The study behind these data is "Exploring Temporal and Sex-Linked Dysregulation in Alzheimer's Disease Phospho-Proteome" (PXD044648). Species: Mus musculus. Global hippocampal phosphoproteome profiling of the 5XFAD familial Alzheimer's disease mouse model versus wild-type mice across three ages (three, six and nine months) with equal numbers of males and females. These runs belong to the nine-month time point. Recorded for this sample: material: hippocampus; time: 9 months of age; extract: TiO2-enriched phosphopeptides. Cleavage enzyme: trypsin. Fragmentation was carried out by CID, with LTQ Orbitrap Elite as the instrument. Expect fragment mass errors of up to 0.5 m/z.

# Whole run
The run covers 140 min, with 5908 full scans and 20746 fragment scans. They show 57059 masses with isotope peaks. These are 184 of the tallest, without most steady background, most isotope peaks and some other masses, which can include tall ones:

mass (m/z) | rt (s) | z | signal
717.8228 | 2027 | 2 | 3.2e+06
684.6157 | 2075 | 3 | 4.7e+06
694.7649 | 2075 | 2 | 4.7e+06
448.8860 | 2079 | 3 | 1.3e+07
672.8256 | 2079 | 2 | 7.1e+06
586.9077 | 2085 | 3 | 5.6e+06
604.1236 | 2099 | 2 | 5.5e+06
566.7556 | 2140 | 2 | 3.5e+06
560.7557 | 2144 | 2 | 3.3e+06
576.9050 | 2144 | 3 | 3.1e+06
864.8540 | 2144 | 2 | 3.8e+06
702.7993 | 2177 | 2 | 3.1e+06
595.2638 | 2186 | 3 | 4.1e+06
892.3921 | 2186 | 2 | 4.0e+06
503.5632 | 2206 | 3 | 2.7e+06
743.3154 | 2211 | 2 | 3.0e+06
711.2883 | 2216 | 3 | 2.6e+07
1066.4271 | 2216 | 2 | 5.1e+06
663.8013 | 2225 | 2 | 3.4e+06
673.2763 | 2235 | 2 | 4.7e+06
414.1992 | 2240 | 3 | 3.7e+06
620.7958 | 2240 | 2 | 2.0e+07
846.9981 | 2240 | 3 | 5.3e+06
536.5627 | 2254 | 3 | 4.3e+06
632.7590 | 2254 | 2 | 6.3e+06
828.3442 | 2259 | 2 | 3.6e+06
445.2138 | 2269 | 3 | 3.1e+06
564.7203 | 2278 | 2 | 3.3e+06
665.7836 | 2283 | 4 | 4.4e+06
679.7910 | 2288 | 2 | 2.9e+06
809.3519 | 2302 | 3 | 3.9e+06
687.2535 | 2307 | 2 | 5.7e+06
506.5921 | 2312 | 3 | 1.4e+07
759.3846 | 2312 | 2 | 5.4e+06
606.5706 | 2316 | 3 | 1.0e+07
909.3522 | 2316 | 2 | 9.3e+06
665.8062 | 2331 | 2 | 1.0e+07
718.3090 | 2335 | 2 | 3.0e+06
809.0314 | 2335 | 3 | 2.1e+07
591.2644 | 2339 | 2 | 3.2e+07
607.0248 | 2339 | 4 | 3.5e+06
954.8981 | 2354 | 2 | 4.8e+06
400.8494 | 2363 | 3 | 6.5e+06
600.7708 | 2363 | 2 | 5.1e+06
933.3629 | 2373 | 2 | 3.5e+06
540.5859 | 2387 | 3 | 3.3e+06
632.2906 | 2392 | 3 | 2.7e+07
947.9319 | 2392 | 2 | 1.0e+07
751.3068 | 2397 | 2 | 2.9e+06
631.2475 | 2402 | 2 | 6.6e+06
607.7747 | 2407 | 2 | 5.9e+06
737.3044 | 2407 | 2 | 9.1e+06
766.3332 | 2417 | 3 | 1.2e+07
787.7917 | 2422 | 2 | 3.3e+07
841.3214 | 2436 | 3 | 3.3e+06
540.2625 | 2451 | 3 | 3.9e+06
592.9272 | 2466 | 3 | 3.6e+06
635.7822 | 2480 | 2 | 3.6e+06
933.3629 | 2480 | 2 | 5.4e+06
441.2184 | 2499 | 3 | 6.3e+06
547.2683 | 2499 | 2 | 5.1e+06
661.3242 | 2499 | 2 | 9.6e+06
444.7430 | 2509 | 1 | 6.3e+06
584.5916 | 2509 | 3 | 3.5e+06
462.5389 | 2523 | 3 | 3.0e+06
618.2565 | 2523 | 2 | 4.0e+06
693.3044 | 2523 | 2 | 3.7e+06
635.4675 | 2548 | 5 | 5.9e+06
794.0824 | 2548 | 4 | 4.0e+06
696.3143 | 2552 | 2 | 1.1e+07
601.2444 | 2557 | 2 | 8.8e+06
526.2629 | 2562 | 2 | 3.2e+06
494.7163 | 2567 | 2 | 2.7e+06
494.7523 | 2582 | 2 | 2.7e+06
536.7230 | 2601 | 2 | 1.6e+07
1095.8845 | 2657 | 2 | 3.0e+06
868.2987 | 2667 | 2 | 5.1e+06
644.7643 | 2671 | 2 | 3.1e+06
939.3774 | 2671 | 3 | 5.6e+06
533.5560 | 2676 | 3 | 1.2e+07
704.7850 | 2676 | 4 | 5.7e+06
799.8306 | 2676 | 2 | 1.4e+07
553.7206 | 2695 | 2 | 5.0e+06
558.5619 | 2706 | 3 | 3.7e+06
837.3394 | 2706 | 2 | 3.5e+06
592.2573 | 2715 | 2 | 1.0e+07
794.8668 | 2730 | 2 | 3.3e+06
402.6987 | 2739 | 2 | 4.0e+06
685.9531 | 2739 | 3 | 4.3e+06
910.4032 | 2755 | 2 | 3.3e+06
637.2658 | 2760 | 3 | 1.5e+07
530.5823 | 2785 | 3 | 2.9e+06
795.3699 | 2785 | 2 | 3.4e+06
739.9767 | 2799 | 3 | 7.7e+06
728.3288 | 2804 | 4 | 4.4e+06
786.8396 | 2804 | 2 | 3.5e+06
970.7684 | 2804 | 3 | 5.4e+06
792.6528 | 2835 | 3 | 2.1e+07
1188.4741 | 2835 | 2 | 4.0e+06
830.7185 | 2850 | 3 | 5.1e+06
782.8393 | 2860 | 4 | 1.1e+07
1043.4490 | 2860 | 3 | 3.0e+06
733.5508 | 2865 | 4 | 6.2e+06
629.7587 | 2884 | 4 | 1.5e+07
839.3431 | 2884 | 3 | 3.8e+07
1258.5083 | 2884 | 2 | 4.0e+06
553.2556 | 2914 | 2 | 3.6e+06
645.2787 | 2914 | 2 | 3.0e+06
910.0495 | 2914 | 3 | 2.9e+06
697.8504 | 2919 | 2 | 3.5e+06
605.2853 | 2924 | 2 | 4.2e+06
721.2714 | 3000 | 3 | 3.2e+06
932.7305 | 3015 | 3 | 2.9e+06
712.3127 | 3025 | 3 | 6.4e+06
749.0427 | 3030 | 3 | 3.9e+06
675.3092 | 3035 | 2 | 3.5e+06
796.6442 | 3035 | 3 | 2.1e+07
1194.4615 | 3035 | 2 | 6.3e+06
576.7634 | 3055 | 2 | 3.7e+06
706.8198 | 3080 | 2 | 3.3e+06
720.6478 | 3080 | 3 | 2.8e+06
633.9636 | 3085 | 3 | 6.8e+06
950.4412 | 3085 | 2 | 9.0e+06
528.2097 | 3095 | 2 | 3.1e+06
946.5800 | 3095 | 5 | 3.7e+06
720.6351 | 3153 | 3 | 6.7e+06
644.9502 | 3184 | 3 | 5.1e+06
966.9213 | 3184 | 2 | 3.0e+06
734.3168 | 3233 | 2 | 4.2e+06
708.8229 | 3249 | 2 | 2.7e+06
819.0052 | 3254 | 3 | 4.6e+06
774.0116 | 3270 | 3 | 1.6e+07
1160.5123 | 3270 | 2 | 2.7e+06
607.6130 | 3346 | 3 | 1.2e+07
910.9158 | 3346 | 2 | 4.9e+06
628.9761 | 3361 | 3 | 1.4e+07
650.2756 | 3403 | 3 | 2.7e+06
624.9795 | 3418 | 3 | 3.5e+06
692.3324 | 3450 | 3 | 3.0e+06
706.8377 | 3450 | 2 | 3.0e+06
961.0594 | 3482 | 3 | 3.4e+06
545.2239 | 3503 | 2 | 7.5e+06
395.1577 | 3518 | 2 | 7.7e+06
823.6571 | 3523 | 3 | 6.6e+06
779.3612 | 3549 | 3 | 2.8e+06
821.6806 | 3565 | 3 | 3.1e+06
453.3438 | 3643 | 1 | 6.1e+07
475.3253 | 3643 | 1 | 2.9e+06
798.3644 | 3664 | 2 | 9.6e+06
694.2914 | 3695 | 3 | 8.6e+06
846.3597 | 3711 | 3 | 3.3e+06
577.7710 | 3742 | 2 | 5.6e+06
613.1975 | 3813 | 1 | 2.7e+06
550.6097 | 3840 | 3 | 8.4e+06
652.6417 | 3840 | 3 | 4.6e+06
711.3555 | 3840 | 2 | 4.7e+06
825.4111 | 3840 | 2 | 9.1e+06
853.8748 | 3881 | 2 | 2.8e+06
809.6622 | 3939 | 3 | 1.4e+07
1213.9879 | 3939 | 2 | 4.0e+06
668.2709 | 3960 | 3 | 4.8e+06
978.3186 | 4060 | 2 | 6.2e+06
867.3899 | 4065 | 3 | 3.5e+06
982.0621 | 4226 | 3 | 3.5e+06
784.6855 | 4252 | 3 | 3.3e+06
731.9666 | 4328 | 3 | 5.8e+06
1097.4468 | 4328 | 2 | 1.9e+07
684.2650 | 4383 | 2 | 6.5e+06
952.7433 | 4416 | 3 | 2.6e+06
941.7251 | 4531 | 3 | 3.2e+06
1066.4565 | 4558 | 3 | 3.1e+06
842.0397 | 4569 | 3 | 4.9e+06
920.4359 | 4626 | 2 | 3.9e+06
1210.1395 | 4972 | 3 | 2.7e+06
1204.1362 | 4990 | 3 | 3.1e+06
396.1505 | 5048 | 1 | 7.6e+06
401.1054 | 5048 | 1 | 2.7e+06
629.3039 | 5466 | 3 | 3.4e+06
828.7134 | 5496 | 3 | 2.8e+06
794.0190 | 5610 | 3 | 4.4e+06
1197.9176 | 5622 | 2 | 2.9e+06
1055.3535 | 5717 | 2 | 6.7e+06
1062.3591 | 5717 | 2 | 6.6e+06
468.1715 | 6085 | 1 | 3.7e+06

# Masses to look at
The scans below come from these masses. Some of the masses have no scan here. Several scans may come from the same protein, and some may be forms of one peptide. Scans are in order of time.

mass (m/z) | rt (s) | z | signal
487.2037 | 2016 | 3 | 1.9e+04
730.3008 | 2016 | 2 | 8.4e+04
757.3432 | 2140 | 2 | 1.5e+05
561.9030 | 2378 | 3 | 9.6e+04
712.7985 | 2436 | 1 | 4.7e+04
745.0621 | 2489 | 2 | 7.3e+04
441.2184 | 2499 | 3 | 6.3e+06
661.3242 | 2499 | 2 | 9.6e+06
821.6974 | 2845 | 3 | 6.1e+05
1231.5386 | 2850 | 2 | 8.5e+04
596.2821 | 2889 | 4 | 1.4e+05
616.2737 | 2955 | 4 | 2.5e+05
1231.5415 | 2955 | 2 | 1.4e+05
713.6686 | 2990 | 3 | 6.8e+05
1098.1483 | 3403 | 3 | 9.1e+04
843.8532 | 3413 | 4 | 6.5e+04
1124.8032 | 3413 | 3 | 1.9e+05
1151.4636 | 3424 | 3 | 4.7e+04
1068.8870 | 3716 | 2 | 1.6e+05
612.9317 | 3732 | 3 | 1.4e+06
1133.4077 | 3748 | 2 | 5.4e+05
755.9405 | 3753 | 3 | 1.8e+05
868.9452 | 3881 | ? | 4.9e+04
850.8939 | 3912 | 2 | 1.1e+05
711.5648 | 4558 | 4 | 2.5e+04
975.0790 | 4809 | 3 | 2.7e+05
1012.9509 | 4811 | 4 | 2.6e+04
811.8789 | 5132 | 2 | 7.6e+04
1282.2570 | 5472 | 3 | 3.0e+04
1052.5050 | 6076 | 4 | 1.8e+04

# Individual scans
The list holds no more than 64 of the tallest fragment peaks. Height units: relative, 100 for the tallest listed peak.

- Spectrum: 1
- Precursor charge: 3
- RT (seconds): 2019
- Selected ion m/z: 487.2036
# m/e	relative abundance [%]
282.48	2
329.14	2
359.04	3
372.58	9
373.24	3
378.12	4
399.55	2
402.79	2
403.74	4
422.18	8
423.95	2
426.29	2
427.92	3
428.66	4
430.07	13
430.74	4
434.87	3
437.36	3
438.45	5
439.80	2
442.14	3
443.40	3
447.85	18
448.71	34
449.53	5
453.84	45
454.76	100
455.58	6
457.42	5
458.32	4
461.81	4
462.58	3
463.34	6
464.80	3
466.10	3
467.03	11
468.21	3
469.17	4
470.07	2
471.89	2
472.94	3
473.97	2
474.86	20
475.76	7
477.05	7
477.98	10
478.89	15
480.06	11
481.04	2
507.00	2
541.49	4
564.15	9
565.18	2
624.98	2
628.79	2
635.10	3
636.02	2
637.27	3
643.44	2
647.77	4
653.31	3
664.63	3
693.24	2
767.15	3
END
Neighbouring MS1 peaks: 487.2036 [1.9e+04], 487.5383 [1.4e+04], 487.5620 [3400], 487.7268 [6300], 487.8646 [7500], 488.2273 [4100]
Proposed peptide: KLNS[+79.9663]DEEGESSGK
Conf.: good, 95%
What each peak is: y4 378.12, y6 564.15, b7++ 448.71, precursor-H3PO4+++ 454.76, y6 13C 565.18

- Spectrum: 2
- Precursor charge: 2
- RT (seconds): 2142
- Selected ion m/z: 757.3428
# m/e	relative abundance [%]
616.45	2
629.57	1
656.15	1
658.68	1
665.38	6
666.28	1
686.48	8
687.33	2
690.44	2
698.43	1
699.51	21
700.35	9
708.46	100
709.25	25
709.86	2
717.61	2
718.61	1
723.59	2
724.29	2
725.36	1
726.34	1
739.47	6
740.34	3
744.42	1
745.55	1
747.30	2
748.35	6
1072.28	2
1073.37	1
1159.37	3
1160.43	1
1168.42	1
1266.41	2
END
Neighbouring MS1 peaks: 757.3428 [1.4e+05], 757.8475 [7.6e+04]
Proposed peptide: SPAVSPSKTS[+79.9663]EDTK
Conf.: speculative, 35%
Other contenders: SPAVSPS[+79.9663]KTSEDTK, speculative, 20%; SPAVS[+79.9663]PSKTSEDTK, speculative, 20%; SPAVSPSKT[+79.9663]SEDTK, speculative, 15%
Same sequence; the site is what is uncertain.
What each peak is (best match): y9 1072.28, y10 1159.37, y12-H3PO4++ 616.45, b12-H3PO4 1168.42, precursor-H3PO4++ 708.46, precursor-H2O++ 748.35, y9 13C 1073.37

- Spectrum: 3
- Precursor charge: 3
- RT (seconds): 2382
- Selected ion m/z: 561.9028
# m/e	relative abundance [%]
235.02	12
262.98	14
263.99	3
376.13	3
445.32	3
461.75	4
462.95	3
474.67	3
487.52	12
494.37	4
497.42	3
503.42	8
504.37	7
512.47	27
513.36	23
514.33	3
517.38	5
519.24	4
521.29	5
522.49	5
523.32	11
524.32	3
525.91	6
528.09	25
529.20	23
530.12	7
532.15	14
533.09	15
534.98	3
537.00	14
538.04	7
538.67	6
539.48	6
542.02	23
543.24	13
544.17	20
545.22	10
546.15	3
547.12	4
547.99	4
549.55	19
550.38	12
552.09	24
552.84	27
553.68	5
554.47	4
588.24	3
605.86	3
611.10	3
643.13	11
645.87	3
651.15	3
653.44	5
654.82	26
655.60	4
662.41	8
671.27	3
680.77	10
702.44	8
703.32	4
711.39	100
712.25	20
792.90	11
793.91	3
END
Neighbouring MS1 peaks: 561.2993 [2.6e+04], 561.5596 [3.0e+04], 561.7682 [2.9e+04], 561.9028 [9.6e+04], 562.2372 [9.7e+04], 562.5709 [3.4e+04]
Proposed peptide: VYISS[+79.9663]PHS[+79.9663]SPAHNK
Conf.: speculative, 25%
Other contenders: VYIS[+79.9663]S[+79.9663]PHSSPAHNK, speculative, 25%; VYISS[+79.9663]PHSS[+79.9663]PAHNK, speculative, 20%; VYISSPHS[+79.9663]S[+79.9663]PAHNK, speculative, 10%
Same sequence; the site is what is uncertain.
What each peak is (best match): y6 653.44, y9++ 528.09, y11++ 654.82, y12++ 711.39, y13++ 792.90, b2 262.98, b3 376.13, y11-H3PO4++ 605.86, y12-H3PO4++ 662.41, b5-H3PO4 532.15, a2 or y4++ 235.02

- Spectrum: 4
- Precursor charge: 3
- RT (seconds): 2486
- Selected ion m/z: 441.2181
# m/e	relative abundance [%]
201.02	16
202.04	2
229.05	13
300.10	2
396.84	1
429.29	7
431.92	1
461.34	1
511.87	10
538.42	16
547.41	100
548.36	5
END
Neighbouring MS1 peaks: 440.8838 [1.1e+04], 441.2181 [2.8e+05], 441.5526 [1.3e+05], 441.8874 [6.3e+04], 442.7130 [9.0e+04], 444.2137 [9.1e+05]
Proposed peptide: DIATEKPGS[+79.9663]PVK
Conf.: good, 90%
What each peak is: y9++ 511.87, y10++ 547.41, b2 229.05, a2 or b4++ 201.02, y10-H2O++ or b10++ 538.42

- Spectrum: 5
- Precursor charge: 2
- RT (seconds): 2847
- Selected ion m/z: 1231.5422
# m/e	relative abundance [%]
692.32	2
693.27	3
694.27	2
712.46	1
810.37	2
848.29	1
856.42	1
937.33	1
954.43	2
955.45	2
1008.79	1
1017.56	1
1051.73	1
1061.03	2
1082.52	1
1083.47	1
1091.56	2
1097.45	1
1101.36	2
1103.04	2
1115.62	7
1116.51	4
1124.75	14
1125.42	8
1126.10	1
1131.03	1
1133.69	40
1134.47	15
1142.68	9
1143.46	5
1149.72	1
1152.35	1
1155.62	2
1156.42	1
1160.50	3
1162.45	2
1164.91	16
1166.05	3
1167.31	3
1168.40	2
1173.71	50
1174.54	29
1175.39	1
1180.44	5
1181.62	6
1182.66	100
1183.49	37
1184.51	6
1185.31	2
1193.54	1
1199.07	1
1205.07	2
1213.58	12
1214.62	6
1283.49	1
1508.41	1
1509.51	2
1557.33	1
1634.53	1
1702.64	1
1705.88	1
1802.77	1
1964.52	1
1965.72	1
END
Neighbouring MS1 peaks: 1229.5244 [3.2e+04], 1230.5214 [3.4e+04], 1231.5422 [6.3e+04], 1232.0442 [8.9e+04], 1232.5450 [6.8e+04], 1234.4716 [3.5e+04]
Proposed peptide: DKTESVTSGPLS[+79.9663]PEGSPSKS[+79.9663]PSK
Conf.: fair, 65%
Other contenders: DKTESVTSGPLS[+79.9663]PEGS[+79.9663]PSKSPSK, speculative, 10%; DKTESVTSGPLS[+79.9663]PEGSPS[+79.9663]KSPSK, speculative, 10%; DKTESVTSGPLS[+79.9663]PEGSPSKSPS[+79.9663]K, speculative, 10%
Same sequence; the site is what is uncertain.
What each peak is (best match): y11 1180.44, y22++ 1173.71, b11 1115.62, y7-H3PO4 712.46, y9-H3PO4 856.42, y11-H3PO4 1082.52, y22-H3PO4++ 1125.42, y22-H2O++ 1164.91, precursor-H3PO4++ 1182.66, b11 13C 1116.51

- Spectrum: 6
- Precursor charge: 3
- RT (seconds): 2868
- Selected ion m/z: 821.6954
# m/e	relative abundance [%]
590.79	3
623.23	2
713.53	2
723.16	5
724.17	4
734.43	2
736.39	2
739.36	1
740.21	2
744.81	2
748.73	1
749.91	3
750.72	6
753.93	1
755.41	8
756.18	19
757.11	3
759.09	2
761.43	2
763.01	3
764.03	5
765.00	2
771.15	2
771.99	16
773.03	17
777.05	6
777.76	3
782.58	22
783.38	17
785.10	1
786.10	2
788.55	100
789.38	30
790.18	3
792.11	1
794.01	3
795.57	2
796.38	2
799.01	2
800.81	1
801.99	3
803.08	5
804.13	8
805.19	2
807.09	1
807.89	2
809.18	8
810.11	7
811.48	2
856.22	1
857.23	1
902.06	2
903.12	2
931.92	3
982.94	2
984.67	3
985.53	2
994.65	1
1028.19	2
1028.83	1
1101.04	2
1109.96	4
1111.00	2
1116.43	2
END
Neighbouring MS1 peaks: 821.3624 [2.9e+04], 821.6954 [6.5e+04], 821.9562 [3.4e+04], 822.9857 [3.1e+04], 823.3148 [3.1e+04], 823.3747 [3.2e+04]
Proposed peptide: DKTESVTSGPLS[+79.9663]PEGSPSKS[+79.9663]PSK at M+1
Conf.: speculative, 30%
Other contenders: DKTESVTSGPLS[+79.9663]PEGSPSKSPS[+79.9663]K at M+1, speculative, 10%; DKTES[+79.9663]VTSGPLSPEGSPSKS[+79.9663]PSK at M+1, speculative, 5%; DKTESVTS[+79.9663]GPLSPEGSPSKS[+79.9663]PSK at M+1, speculative, 5%
Same sequence; the site is what is uncertain.
What each peak is (best match): y11++ 590.79, y15++ 807.89, b22+++ 773.03, precursor-H3PO4+++ 788.55

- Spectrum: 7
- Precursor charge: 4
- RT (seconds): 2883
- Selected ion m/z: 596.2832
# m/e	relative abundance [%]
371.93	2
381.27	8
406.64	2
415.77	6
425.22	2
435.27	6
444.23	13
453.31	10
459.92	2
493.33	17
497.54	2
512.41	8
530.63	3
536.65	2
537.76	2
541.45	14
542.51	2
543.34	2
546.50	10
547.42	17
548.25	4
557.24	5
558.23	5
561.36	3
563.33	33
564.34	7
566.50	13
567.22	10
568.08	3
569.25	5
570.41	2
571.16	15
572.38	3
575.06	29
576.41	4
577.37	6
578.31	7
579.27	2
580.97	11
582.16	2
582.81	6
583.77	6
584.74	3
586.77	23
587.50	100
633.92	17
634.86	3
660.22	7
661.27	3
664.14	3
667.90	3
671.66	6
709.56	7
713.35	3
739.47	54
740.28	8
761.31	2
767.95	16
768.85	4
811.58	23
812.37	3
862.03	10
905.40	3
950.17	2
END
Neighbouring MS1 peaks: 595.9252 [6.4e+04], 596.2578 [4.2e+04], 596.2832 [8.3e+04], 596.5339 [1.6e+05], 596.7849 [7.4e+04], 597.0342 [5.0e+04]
Proposed peptide: DKTESVTSGPLSPEGSPSKS[+79.9663]PSK
Conf.: speculative, 35%
Other contenders: DKTESVTSGPLSPEGS[+79.9663]PSKSPSK, speculative, 30%; DKTESVTSGPLSPEGSPS[+79.9663]KSPSK, speculative, 10%; DKTESVTSGPLS[+79.9663]PEGSPSKSPSK, speculative, 10%
Same sequence; the site is what is uncertain.
What each peak is (best match): y6 713.35, y14++ 739.47, y15++ 767.95, y15+++ 512.41, y16++ 811.58, y16+++ 541.45, y17++ 862.03, y17+++ 575.06, b5 561.36, b6 660.22, b7 761.31, b7++ 381.27, b9 905.40, b9++ 453.31, b6 13C 661.27

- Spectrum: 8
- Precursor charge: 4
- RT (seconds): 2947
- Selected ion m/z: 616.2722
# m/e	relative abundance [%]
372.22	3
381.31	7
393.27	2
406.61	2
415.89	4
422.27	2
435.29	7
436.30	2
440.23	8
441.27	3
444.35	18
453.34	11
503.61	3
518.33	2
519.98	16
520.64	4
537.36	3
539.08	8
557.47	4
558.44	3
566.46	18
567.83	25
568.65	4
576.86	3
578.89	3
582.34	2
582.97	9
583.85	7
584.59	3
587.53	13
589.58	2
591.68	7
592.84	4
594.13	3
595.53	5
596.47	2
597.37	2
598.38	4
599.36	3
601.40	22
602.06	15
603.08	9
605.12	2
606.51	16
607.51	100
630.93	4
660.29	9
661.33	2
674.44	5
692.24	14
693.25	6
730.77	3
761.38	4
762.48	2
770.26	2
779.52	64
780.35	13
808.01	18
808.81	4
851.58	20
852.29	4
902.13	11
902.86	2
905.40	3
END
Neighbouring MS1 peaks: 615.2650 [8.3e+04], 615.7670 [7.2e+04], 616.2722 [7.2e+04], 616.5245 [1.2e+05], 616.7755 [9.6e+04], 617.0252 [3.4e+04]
Proposed peptide: DKTESVTSGPLSPEGS[+79.9663]PSKS[+79.9663]PSK
Conf.: tentative, 40%
Other contenders: DKTESVTSGPLSPEGS[+79.9663]PSKSPS[+79.9663]K, speculative, 15%; DKTESVTSGPLSPEGS[+79.9663]PS[+79.9663]KSPSK, speculative, 5%; DKTESVTSGPLS[+79.9663]PEGSPSKS[+79.9663]PSK, speculative, 5%
Same sequence; the site is what is uncertain.
What each peak is (best match): y14++ 779.52, y14+++ 519.98, y15++ 808.01, y15+++ 539.08, y16++ 851.58, y17++ 902.13, b6 660.29, b7 761.38, b9 905.40, b9++ 453.34, y8-H3PO4++ 440.23, b6 13C 661.33, b7 13C 762.48

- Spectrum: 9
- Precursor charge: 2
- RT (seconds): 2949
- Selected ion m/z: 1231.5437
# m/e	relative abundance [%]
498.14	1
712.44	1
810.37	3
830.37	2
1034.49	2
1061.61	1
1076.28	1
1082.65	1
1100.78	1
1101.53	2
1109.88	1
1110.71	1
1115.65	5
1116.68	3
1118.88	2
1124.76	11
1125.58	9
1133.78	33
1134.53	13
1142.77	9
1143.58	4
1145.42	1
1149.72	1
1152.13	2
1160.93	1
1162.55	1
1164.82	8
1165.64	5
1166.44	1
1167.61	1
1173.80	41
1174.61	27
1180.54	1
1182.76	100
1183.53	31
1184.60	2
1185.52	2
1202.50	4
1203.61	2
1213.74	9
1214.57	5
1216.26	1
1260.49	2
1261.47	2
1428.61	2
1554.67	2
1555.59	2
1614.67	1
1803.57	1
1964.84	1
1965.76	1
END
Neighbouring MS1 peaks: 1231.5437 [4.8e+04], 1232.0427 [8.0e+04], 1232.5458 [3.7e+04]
Proposed peptide: DKTESVTSGPLSPEGS[+79.9663]PSKS[+79.9663]PSK
Conf.: fair, 65%
Other contenders: DKTESVTSGPLSPEGS[+79.9663]PSKSPS[+79.9663]K, speculative, 20%
Same sequence; the site is what is uncertain.
What each peak is (best match): y4 498.14, y7 810.37, y22++ 1173.80, b11 1115.65, b12 1202.50, b14 1428.61, b19 1964.84, y7-H3PO4 712.44, y11-H3PO4 1162.55, y22-H2O++ 1164.82, b16-H3PO4 1554.67, precursor-H3PO4++ 1182.76, b11 13C 1116.68, b12 13C 1203.61, b16-H3PO4 13C 1555.59, b19 13C 1965.76

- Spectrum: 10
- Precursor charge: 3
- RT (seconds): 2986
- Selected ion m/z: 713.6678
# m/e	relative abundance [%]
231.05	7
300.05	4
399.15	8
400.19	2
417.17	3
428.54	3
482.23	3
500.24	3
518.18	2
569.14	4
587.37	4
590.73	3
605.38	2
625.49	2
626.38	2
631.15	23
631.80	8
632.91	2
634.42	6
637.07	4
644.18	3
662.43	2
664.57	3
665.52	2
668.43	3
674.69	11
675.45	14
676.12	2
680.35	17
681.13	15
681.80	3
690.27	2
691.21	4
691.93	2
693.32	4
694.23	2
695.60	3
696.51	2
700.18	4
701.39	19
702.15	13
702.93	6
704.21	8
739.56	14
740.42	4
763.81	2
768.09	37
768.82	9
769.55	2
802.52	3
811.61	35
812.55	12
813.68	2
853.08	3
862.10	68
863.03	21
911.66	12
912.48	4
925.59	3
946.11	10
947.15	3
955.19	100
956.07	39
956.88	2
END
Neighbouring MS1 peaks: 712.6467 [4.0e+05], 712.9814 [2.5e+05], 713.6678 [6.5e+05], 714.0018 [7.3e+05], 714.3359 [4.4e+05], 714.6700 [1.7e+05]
Proposed peptide: TESVTSGPLSPEGSPSKS[+79.9663]PSK
Conf.: tentative, 60%
Other contenders: TESVTSGPLSPEGS[+79.9663]PSKSPSK, speculative, 20%; TESVTSGPLSPEGSPSKSPS[+79.9663]K, speculative, 15%; TESVTSGPLSPEGSPS[+79.9663]KSPSK, speculative, 5%
Same sequence; the site is what is uncertain.
What each peak is (best match): y11++ 590.73, y14++ 739.56, y15++ 768.09, y16++ 811.61, y17++ 862.10, y18++ 911.66, y19++ 955.19, y20+++ 680.35, b2 231.05, b4 417.17, b6 605.38, b7 662.43, y19-H2O++ 946.11, y19-H2O+++ 631.15, b4-H2O 399.15, b5-H2O 500.24, b6-H2O 587.37

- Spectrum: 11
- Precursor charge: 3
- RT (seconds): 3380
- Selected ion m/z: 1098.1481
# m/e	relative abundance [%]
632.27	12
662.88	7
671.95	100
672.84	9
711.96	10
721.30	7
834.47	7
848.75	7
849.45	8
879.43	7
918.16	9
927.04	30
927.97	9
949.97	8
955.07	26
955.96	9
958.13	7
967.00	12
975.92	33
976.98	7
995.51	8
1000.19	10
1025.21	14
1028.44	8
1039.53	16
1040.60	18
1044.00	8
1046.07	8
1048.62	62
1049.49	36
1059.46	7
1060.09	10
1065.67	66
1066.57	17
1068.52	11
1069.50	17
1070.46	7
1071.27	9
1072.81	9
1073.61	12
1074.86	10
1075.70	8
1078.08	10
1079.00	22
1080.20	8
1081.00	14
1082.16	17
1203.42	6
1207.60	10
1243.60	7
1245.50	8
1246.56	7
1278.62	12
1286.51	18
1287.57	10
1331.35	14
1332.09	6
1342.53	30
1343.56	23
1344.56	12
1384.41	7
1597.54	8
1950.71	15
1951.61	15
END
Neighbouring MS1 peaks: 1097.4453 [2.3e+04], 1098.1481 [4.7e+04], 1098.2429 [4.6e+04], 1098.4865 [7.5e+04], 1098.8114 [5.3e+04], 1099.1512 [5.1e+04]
Proposed peptide: SSTEARPGTSTAGT[+79.9663]PDGPEAPPGPDASPDASFGK
Conf.: speculative, 30%
Other contenders: SSTEARPGTS[+79.9663]TAGTPDGPEAPPGPDASPDASFGK, speculative, 20%; SSTEARPGT[+79.9663]STAGTPDGPEAPPGPDASPDASFGK, speculative, 10%; SS[+79.9663]TEARPGTSTAGTPDGPEAPPGPDASPDASFGK, speculative, 10%
Same sequence; the site is what is uncertain.
What each peak is (best match): y7 721.30, y9 879.43, y13 1245.50, y14 1342.53, y14++ 671.95, y18++ 848.75, y20++ 955.07, y28++ 1331.35, b6 632.27, b14 1384.41, b20 1950.71, b20++ 975.92, b22++ 1072.81, b25++ 1207.60, y22-H3PO4++ 1025.21, b20-H3PO4++ 927.04, b20-H2O++ 967.00, b27++ or b14-H3PO4 1286.51, precursor-H3PO4+++ 1065.67, y13 13C 1246.56, b20 13C 1951.61

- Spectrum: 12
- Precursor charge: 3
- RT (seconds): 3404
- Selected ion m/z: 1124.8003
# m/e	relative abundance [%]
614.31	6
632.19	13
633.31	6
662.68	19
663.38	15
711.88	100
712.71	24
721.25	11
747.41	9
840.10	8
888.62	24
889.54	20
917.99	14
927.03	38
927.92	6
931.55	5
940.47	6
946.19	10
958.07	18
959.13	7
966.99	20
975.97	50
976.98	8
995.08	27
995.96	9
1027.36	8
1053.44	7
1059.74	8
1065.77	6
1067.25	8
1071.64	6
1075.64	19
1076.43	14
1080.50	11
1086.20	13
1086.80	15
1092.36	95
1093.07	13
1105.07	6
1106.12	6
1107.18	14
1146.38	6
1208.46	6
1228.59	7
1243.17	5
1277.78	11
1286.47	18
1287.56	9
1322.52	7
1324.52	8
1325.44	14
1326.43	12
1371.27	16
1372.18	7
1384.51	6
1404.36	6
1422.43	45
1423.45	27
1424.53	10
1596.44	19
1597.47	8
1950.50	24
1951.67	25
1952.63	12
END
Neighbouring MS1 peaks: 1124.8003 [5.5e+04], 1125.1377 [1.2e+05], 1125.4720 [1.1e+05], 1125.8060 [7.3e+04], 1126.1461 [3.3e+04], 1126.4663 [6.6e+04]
Proposed peptide: SSTEARPGTSTAGT[+79.9663]PDGPEAPPGPDAS[+79.9663]PDASFGK
Conf.: speculative, 35%
Other contenders: SSTEARPGTS[+79.9663]TAGTPDGPEAPPGPDAS[+79.9663]PDASFGK, speculative, 25%; SSTEARPGT[+79.9663]STAGTPDGPEAPPGPDAS[+79.9663]PDASFGK, speculative, 15%; SSTEARPGTST[+79.9663]AGTPDGPEAPPGPDAS[+79.9663]PDASFGK, speculative, 10%
Same sequence; the site is what is uncertain.
What each peak is (best match): y7 721.25, y12 1228.59, y13 1325.44, y13++ 663.38, y14 1422.43, y14++ 711.88, y15++ 747.41, y18++ 888.62, y20++ 995.08, y28++ 1371.27, b6 632.19, b12 1146.38, b14 1384.51, b16 1596.44, b19++ 940.47, b20 1950.50, b20++ 975.97, y14-H3PO4 1324.52, y14-H2O 1404.36, y14-H3PO4++ 662.68, y18-H3PO4++ 840.10, b14-H3PO4 1286.47, b20-H3PO4++ 927.03, b20-H2O++ 966.99, b27-H3PO4++ 1277.78, y19++ or y20-H3PO4++ 946.19, precursor-H3PO4+++ 1092.36, b6 13C 633.31, b14-H3PO4 13C 1287.56, y14 13C 1423.45, b16 13C 1597.47, b20 13C 1951.67

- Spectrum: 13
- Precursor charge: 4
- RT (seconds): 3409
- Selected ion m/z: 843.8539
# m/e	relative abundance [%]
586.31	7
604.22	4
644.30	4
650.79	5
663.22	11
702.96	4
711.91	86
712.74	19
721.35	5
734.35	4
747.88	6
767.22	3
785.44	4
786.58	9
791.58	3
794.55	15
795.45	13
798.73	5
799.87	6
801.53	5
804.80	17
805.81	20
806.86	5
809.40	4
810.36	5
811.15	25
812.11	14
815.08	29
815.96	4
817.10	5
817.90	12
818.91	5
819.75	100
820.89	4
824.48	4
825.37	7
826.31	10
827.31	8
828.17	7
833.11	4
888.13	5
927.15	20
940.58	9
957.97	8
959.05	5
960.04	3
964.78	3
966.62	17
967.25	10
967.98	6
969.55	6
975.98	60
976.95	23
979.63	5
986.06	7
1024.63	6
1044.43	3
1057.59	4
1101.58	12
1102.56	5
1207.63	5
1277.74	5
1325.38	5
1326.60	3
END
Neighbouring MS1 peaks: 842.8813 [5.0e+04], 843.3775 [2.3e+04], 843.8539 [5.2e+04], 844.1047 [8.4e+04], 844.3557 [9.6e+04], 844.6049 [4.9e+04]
Proposed peptide: SSTEARPGTSTAGT[+79.9663]PDGPEAPPGPDAS[+79.9663]PDASFGK
Conf.: speculative, 35%
Other contenders: SSTEARPGTS[+79.9663]TAGTPDGPEAPPGPDAS[+79.9663]PDASFGK, speculative, 20%; SSTEARPGT[+79.9663]STAGTPDGPEAPPGPDAS[+79.9663]PDASFGK, speculative, 10%; SSTEARPGTST[+79.9663]AGTPDGPEAPPGPDAS[+79.9663]PDASFGK, speculative, 10%
Same sequence; the site is what is uncertain.
What each peak is (best match): y7 721.35, y14++ 711.91, y29+++ 966.62, b8 786.58, b19++ 940.58, b20++ 975.98, b23++ 1101.58, b25++ 1207.63, b20-H3PO4++ 927.15, b27-H3PO4++ 1277.74, y13++ or y14-H3PO4++ 663.22, b20-H2O++ or b20-NH3++ 967.25, precursor-H3PO4++++ 819.75

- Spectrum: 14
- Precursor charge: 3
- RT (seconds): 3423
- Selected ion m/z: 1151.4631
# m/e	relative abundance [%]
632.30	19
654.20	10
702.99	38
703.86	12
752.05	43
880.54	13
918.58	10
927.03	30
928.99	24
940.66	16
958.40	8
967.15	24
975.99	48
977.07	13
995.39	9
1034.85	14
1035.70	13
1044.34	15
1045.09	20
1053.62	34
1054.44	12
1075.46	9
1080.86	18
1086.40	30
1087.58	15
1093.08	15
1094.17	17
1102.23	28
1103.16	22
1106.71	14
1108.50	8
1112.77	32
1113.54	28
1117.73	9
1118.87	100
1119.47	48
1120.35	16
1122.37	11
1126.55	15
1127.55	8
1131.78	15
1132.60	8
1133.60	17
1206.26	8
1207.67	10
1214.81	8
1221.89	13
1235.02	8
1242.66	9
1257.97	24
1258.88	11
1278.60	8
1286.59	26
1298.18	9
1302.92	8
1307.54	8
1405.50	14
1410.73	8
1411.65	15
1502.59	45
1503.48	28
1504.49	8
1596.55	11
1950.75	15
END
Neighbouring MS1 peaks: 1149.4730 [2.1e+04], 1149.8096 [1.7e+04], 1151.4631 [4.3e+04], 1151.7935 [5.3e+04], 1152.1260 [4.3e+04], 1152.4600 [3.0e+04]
Proposed peptide: SSTEARPGTSTAGT[+79.9663]PDGPEAPPGPDAS[+79.9663]PDAS[+79.9663]FGK
Conf.: speculative, 35%
Other contenders: SSTEARPGTS[+79.9663]TAGTPDGPEAPPGPDAS[+79.9663]PDAS[+79.9663]FGK, speculative, 15%; SSTEARPGT[+79.9663]STAGTPDGPEAPPGPDAS[+79.9663]PDAS[+79.9663]FGK, speculative, 10%; SS[+79.9663]TEARPGTSTAGTPDGPEAPPGPDAS[+79.9663]PDAS[+79.9663]FGK, speculative, 10%
Same sequence; the site is what is uncertain.
What each peak is (best match): y13 1405.50, y14 1502.59, y14++ 752.05, y18++ 928.99, y20++ 1034.85, b6 632.30, b11 1075.46, b16 1596.55, b19++ 940.66, b20 1950.75, b20++ 975.99, b25++ 1207.67, y13-H3PO4 1307.54, y14-H3PO4++ 702.99, b14-H3PO4 1286.59, b20-H3PO4++ 927.03, precursor-H3PO4+++ 1118.87, y14 13C 1503.48

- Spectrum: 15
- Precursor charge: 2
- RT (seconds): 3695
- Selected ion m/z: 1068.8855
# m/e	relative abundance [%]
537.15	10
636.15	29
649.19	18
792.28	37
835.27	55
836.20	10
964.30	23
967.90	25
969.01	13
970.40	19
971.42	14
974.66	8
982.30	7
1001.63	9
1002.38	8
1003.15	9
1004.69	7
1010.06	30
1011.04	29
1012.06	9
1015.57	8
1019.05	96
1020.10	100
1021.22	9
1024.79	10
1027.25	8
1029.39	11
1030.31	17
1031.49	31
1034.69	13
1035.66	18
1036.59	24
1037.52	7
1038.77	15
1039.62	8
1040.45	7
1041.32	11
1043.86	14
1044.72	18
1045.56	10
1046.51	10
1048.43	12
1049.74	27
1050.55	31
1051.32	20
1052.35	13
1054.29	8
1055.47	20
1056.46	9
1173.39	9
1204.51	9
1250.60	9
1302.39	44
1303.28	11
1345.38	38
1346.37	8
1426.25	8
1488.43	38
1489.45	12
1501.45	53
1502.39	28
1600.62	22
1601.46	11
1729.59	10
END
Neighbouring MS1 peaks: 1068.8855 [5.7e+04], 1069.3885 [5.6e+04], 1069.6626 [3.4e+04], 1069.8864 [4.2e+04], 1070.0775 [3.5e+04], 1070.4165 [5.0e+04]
Proposed peptide: DYEEVGVDS[+79.9663]VEGEGEEEGE
Conf.: good, 90%
What each peak is: y6 649.19, y8 835.27, y9 964.30, y12 1345.38, y14 1501.45, y15 1600.62, y16 1729.59, b4 537.15, b5 636.15, b7 792.28, b10 1173.39, b11 1302.39, b13 1488.43, b11-H3PO4 1204.51, precursor-H3PO4++ 1020.10, y8 13C 836.20, b11 13C 1303.28, b13 13C 1489.45, y14 13C 1502.39, y15 13C 1601.46

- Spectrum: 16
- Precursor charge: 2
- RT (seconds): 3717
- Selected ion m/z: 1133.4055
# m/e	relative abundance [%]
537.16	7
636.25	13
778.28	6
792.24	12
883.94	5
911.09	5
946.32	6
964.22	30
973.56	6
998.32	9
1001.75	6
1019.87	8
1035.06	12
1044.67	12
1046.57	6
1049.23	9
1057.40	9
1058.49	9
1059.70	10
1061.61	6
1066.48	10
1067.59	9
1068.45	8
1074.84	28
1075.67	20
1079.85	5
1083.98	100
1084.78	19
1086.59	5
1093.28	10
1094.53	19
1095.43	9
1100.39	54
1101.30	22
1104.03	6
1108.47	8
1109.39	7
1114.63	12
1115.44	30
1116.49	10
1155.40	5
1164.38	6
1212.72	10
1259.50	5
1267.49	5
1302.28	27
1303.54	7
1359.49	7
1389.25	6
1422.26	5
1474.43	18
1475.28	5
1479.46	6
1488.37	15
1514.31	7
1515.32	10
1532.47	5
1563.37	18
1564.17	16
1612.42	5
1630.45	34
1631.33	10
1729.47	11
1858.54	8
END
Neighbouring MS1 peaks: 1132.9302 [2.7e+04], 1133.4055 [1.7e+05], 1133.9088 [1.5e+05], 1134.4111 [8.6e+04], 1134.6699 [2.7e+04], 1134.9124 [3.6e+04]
Against scan 15, the neutral mass is about 129.04 Da heavier. Recurring here: scan 15's b4, b5, b7, b11 and b13. Moved by the same mass: scan 15's y6 to 778.28 (y7 here), y8 to 964.22 (y9 here), y9 to 1093.28 (y10 here), y12 to 1474.43 (y13 here), y14 to 1630.45 (y15 here).
Proposed peptide: DYEEVGVDS[+79.9663]VEGEGEEEGEE
Conf.: firm, 98%
What each peak is: y7 778.28, y9 964.22, y10 1093.28, y13 1474.43, y15 1630.45, y16 1729.47, y17 1858.54, b4 537.16, b5 636.25, b7 792.24, b11 1302.28, b13 1488.37, y9-H2O 946.32, y15-H3PO4 1532.47, y15-H2O 1612.42, b10-H2O 1155.40, precursor-H3PO4++ 1083.98, y15 13C 1631.33

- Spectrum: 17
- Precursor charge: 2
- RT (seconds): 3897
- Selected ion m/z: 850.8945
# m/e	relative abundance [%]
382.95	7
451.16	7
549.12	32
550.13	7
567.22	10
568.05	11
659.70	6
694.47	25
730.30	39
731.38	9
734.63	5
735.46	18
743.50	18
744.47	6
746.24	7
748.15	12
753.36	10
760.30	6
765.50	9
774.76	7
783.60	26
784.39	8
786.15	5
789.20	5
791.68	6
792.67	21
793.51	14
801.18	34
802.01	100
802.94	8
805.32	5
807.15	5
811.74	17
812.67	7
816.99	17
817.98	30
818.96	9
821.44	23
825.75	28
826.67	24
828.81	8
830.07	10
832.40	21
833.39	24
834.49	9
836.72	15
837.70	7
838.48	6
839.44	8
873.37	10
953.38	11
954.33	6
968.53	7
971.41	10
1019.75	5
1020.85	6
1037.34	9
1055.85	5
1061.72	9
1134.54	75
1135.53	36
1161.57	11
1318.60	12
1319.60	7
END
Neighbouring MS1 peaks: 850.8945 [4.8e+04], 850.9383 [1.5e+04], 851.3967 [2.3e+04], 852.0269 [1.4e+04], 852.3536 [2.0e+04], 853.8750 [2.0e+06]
Proposed peptide: SQS[+79.9663]PSPPPLPEDLEK
Conf.: firm, 98%
What each peak is: y6 730.30, y9 1037.34, y10 1134.54, y10++ 568.05, y12 1318.60, y12++ 659.70, y13++ 743.50, b3 382.95, b5 567.22, b9 971.41, y13-H3PO4++ 694.47, b5-H2O 549.12, b8-H3PO4 760.30, b9-H3PO4 873.37, b9-H2O 953.38, precursor-H3PO4++ 802.01, y6 13C 731.38, y10 13C 1135.53, y12 13C 1319.60

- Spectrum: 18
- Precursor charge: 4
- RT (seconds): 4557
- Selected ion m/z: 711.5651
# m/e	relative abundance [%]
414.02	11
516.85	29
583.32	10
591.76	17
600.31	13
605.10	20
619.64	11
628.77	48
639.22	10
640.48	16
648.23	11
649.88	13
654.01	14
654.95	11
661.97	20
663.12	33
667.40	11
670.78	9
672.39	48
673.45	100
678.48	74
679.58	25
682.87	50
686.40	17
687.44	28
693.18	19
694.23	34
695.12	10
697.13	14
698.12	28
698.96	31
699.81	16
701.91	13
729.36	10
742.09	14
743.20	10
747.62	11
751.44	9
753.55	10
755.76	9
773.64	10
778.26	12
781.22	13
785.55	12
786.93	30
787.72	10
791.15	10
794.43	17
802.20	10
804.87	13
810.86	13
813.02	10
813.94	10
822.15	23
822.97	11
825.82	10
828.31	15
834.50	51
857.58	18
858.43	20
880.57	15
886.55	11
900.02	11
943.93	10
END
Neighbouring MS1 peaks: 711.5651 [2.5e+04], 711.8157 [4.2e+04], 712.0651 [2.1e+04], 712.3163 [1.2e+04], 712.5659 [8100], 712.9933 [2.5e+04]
Proposed peptide: [+42.0106]-AASAAATAAASAATAASAASGS[+79.9663]PGSGEGSAGGEK
Conf.: fair, 75%
What each peak is: y9 791.15, y14++ 628.77, y15++ 672.39, y18++ 786.93, y22++ 943.93, b11 886.55, b20++ 794.43, y17-H3PO4++ 694.23

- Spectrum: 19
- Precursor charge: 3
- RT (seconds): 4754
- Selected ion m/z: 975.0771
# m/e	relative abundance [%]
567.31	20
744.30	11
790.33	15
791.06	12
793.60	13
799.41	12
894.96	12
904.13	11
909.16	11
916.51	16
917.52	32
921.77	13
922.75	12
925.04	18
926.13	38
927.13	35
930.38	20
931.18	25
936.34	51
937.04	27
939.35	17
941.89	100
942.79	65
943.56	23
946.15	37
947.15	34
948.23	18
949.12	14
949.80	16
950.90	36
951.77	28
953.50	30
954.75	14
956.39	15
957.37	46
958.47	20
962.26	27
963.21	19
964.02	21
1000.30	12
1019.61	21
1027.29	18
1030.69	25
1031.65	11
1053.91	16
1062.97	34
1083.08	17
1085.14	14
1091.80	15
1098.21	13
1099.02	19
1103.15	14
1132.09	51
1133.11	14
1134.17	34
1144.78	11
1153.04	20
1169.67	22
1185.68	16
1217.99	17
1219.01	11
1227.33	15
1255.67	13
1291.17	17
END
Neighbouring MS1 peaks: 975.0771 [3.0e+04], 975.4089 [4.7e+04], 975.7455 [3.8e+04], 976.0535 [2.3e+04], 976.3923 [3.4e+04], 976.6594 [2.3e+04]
Proposed peptide: [+42.0106]-AASAAATAAASAAT[+79.9663]AASAASGS[+79.9663]PGSGEGSAGGEK
Conf.: speculative, 10%
Other contenders: [+42.0106]-AASAAATAAASAATAAS[+79.9663]AASGS[+79.9663]PGSGEGSAGGEK, speculative, 10%; [+42.0106]-AASAAATAAASAATAASAAS[+79.9663]GS[+79.9663]PGSGEGSAGGEK, speculative, 10%; [+42.0106]-AASAAATAAASAATAASAASGS[+79.9663]PGSGEGS[+79.9663]AGGEK, speculative, 10%
Same sequence; the site is what is uncertain.
What each peak is (best match): y23++ 1019.61, y24++ 1062.97, y26++ 1134.17, y27++ 1169.67, y29++ 1255.67, y30++ 1291.17, b10 799.41, b12 957.37, b19++ 791.06, y26-H3PO4++ 1085.14, b23-H3PO4++ or b22++ 946.15, b12 13C 958.47

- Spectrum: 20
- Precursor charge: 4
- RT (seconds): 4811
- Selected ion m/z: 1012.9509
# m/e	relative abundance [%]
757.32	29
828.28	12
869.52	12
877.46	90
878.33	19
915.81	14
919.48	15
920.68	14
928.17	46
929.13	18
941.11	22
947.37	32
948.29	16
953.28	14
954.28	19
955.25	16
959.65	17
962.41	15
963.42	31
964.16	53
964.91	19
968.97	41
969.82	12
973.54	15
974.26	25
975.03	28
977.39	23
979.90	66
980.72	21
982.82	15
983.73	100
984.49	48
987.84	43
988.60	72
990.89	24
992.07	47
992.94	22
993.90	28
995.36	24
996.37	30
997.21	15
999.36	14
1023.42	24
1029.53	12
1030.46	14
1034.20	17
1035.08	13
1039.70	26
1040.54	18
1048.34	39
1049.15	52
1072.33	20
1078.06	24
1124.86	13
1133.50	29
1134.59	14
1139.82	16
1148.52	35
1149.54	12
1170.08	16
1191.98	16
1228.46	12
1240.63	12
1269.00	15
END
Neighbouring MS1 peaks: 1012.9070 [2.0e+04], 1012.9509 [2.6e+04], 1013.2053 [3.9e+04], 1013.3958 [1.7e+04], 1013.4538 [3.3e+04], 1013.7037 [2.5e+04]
Proposed peptide: NQEGLC[+57.0215]DFPS[+79.9663]PENSQGILQTPDIASPSADRPEGEGQK
Conf.: fair, 75%
Other contenders: NQEGLC[+57.0215]DFPSPENS[+79.9663]QGILQTPDIASPSADRPEGEGQK, speculative, 15%
Same sequence; the site is what is uncertain.
What each peak is (best match): y17++ 877.46, y18++ 928.17, y19++ 992.07, y20++ 1048.34, y22++ 1133.50, b10 1228.46, b18++ 1034.20, b20++ 1148.52, precursor-H3PO4++++ 988.60

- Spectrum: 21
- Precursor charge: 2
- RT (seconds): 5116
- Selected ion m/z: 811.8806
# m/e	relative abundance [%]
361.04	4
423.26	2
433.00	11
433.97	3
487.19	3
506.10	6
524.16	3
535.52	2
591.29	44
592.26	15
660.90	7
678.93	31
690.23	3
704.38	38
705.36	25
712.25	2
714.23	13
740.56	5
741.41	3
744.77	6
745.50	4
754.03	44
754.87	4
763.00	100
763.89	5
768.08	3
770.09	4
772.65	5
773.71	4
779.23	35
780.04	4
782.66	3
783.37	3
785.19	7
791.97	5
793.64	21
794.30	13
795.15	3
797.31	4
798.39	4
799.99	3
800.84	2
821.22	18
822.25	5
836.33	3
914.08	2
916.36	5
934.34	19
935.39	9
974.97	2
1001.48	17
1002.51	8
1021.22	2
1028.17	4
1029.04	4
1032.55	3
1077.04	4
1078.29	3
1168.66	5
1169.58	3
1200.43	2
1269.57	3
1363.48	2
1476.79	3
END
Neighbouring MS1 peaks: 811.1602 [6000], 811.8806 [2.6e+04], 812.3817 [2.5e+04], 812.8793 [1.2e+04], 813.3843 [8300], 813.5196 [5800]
Proposed peptide: S[+79.9663]VSTS[+79.9663]PSILPAYLK
Conf.: good, 90%
What each peak is: y3 423.26, y5 591.29, y6 704.38, y9 1001.48, y10 1168.66, y11 1269.57, y12++ 678.93, b9 1032.55, b11 1200.43, b12 1363.48, b13 1476.79, b5-H3PO4 524.16, b8-H3PO4 821.22, b9-H3PO4 934.34, precursor-H3PO4++ 763.00, y5 13C 592.26, b8-H3PO4 13C 822.25, b9-H3PO4 13C 935.39, y9 13C 1002.51, y10 13C 1169.58

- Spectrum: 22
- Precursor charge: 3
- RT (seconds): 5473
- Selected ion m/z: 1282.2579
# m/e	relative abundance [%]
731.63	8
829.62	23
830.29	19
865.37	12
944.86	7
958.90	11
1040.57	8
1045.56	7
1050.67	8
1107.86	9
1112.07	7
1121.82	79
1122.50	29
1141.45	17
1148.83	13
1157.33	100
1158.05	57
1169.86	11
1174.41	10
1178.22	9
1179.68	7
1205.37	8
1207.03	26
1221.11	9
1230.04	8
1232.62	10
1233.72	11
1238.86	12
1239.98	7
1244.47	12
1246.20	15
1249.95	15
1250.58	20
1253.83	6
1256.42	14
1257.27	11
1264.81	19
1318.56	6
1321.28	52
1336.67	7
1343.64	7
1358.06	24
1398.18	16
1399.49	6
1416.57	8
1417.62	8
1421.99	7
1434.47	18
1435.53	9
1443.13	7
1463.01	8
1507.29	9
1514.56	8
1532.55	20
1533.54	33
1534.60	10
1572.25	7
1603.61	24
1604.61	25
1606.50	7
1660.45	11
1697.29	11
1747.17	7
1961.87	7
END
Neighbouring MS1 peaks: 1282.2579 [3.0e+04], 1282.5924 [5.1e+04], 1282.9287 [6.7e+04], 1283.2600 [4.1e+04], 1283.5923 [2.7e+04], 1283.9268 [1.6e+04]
Proposed peptide: LAS[+79.9663]PSGSTSS[+79.9663]GLEVVAPEVTSAPVSGPGILDDSATIC[+57.0215]R
Conf.: speculative, 15%
Other contenders: LAS[+79.9663]PSGSTS[+79.9663]SGLEVVAPEVTSAPVSGPGILDDSATIC[+57.0215]R, speculative, 15%; LAS[+79.9663]PSGS[+79.9663]TSSGLEVVAPEVTSAPVSGPGILDDSATIC[+57.0215]R, speculative, 15%; LAS[+79.9663]PS[+79.9663]GSTSSGLEVVAPEVTSAPVSGPGILDDSATIC[+57.0215]R, speculative, 10%
Same sequence; the site is what is uncertain.
What each peak is (best match): y14++ 731.63, y16++ 829.62, y19++ 958.90, y22++ 1121.82, y23++ 1157.33, y24++ 1207.03, y25++ 1256.42, b12 1205.37, b15 1532.55, b16 1603.61, b26++ 1264.81, b29++ 1398.18, y33-H3PO4++ 1606.50, b15-H2O 1514.56, b22-H3PO4++ 1045.56, precursor-H3PO4+++ 1249.95

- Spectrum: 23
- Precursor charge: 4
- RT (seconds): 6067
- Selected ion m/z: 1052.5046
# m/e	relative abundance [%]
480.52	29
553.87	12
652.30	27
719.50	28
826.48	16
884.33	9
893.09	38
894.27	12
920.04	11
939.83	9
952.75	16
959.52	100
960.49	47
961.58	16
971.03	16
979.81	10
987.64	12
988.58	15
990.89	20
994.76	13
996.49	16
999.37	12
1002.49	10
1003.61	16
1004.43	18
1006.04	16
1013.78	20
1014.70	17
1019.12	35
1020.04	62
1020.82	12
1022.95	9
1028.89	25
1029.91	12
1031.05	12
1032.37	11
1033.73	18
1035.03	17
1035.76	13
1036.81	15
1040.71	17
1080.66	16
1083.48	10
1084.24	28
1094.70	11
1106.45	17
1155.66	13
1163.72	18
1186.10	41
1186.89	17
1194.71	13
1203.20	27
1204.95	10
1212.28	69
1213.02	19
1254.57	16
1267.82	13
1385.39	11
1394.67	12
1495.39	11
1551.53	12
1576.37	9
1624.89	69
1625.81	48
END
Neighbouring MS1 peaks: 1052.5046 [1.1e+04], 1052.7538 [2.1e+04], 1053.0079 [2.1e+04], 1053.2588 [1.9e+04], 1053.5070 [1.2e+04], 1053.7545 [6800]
Proposed peptide: SQQQKPEEEAVSSSQS[+79.9663]PTATEIPGPLGSGLM[+15.9949]PPLPFFNK
Conf.: tentative, 50%
Other contenders: SQQQKPEEEAVSS[+79.9663]SQSPTATEIPGPLGSGLM[+15.9949]PPLPFFNK, speculative, 10%; SQQQKPEEEAVSSS[+79.9663]QSPTATEIPGPLGSGLM[+15.9949]PPLPFFNK, speculative, 10%; SQQQKPEEEAVS[+79.9663]SSQSPTATEIPGPLGSGLM[+15.9949]PPLPFFNK, speculative, 10%
Same sequence; the site is what is uncertain.
What each peak is (best match): y5 652.30, y8 959.52, y9 1106.45, y9++ 553.87, y17++ 893.09, b7 826.48, b9 1084.24, b11 1254.57, b19++ 1040.71, b22++ 1212.28, b30++ 1551.53, b31++ 1624.89, b22-H2O++ 1203.20, b21++ or b10 1155.66, y8 13C 960.49

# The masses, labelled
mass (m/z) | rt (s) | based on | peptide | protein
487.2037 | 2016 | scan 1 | KLNS[+79.9663]DEEGESSGK | Leo1
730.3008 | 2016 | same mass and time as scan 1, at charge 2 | KLNS[+79.9663]DEEGESSGK | Leo1
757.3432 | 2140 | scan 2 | SPAVSPSKTS[+79.9663]EDTK (site uncertain) | Add2
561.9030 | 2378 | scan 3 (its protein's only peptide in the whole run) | VYISS[+79.9663]PHS[+79.9663]SPAHNK (site uncertain) | Wdr11 (rests on one peptide)
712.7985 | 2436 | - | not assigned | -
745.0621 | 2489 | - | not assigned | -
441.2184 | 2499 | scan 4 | DIATEKPGS[+79.9663]PVK | Add2
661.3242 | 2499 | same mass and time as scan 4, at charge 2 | DIATEKPGS[+79.9663]PVK | Add2
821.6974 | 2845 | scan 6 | DKTESVTSGPLS[+79.9663]PEGSPSKS[+79.9663]PSK at M+1 (only a guess) | Add2, if the peptide is right
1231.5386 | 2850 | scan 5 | DKTESVTSGPLS[+79.9663]PEGSPSKS[+79.9663]PSK (site uncertain) | Add2
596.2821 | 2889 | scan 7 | DKTESVTSGPLSPEGSPSKS[+79.9663]PSK (only a guess) | Add2, if the peptide is right
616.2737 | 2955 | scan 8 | DKTESVTSGPLSPEGS[+79.9663]PSKS[+79.9663]PSK (only a guess) | Add2, if the peptide is right
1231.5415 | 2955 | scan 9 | DKTESVTSGPLSPEGS[+79.9663]PSKS[+79.9663]PSK (site uncertain) | Add2
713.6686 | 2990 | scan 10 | TESVTSGPLSPEGSPSKS[+79.9663]PSK (site uncertain) | Add2
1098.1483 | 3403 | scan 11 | SSTEARPGTSTAGT[+79.9663]PDGPEAPPGPDASPDASFGK (only a guess) | Pitpnm1, if the peptide is right
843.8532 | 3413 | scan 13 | SSTEARPGTSTAGT[+79.9663]PDGPEAPPGPDAS[+79.9663]PDASFGK (only a guess) | Pitpnm1, if the peptide is right
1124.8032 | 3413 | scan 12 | SSTEARPGTSTAGT[+79.9663]PDGPEAPPGPDAS[+79.9663]PDASFGK (site uncertain) | Pitpnm1
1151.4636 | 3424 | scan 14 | SSTEARPGTSTAGT[+79.9663]PDGPEAPPGPDAS[+79.9663]PDAS[+79.9663]FGK (only a guess) | Pitpnm1, if the peptide is right
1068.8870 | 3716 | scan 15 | DYEEVGVDS[+79.9663]VEGEGEEEGE | Tuba1a (or a close relative)
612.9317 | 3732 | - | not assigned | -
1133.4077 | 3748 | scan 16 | DYEEVGVDS[+79.9663]VEGEGEEEGEE | Tuba1a (or a close relative)
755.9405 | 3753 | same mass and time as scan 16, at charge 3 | DYEEVGVDS[+79.9663]VEGEGEEEGEE | Tuba1a (or a close relative)
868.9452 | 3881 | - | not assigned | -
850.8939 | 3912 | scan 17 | SQS[+79.9663]PSPPPLPEDLEK | Acin1
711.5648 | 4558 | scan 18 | [+42.0106]-AASAAATAAASAATAASAASGS[+79.9663]PGSGEGSAGGEK (uncertain) | Trim28, if the peptide is right
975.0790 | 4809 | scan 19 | [+42.0106]-AASAAATAAASAAT[+79.9663]AASAASGS[+79.9663]PGSGEGSAGGEK (only a guess) | Trim28, if the peptide is right
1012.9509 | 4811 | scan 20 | NQEGLC[+57.0215]DFPS[+79.9663]PENSQGILQTPDIASPSADRPEGEGQK (site uncertain) | Gprin3
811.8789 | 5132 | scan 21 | S[+79.9663]VSTS[+79.9663]PSILPAYLK | Gprin3
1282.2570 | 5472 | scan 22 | LAS[+79.9663]PSGSTSS[+79.9663]GLEVVAPEVTSAPVSGPGILDDSATIC[+57.0215]R (only a guess) | Trim28, if the peptide is right
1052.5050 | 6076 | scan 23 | SQQQKPEEEAVSSSQS[+79.9663]PTATEIPGPLGSGLM[+15.9949]PPLPFFNK (site uncertain) | Rtn1

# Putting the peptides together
- Scans 2, 4, 5, 9 and 10: 4 peptides of Beta-adducin (Add2, Q9QYB8). These scans cover residues 586-597, 614-627 and 681-703 of its 725 residues. Scans 6, 7 and 8 may belong here too.
- Scans 15 and 16: 2 peptides of Tubulin alpha-1A chain (Tuba1a, P68369). These scans cover residues 431-450 of its 451 residues. Each could also come from a close relative.
- Scans 20 and 21: 2 peptides of G protein-regulated inducer of neurite outgrowth 3 (Gprin3, Q8BWS5). These scans cover residues 181-217 and 323-336 of its 763 residues.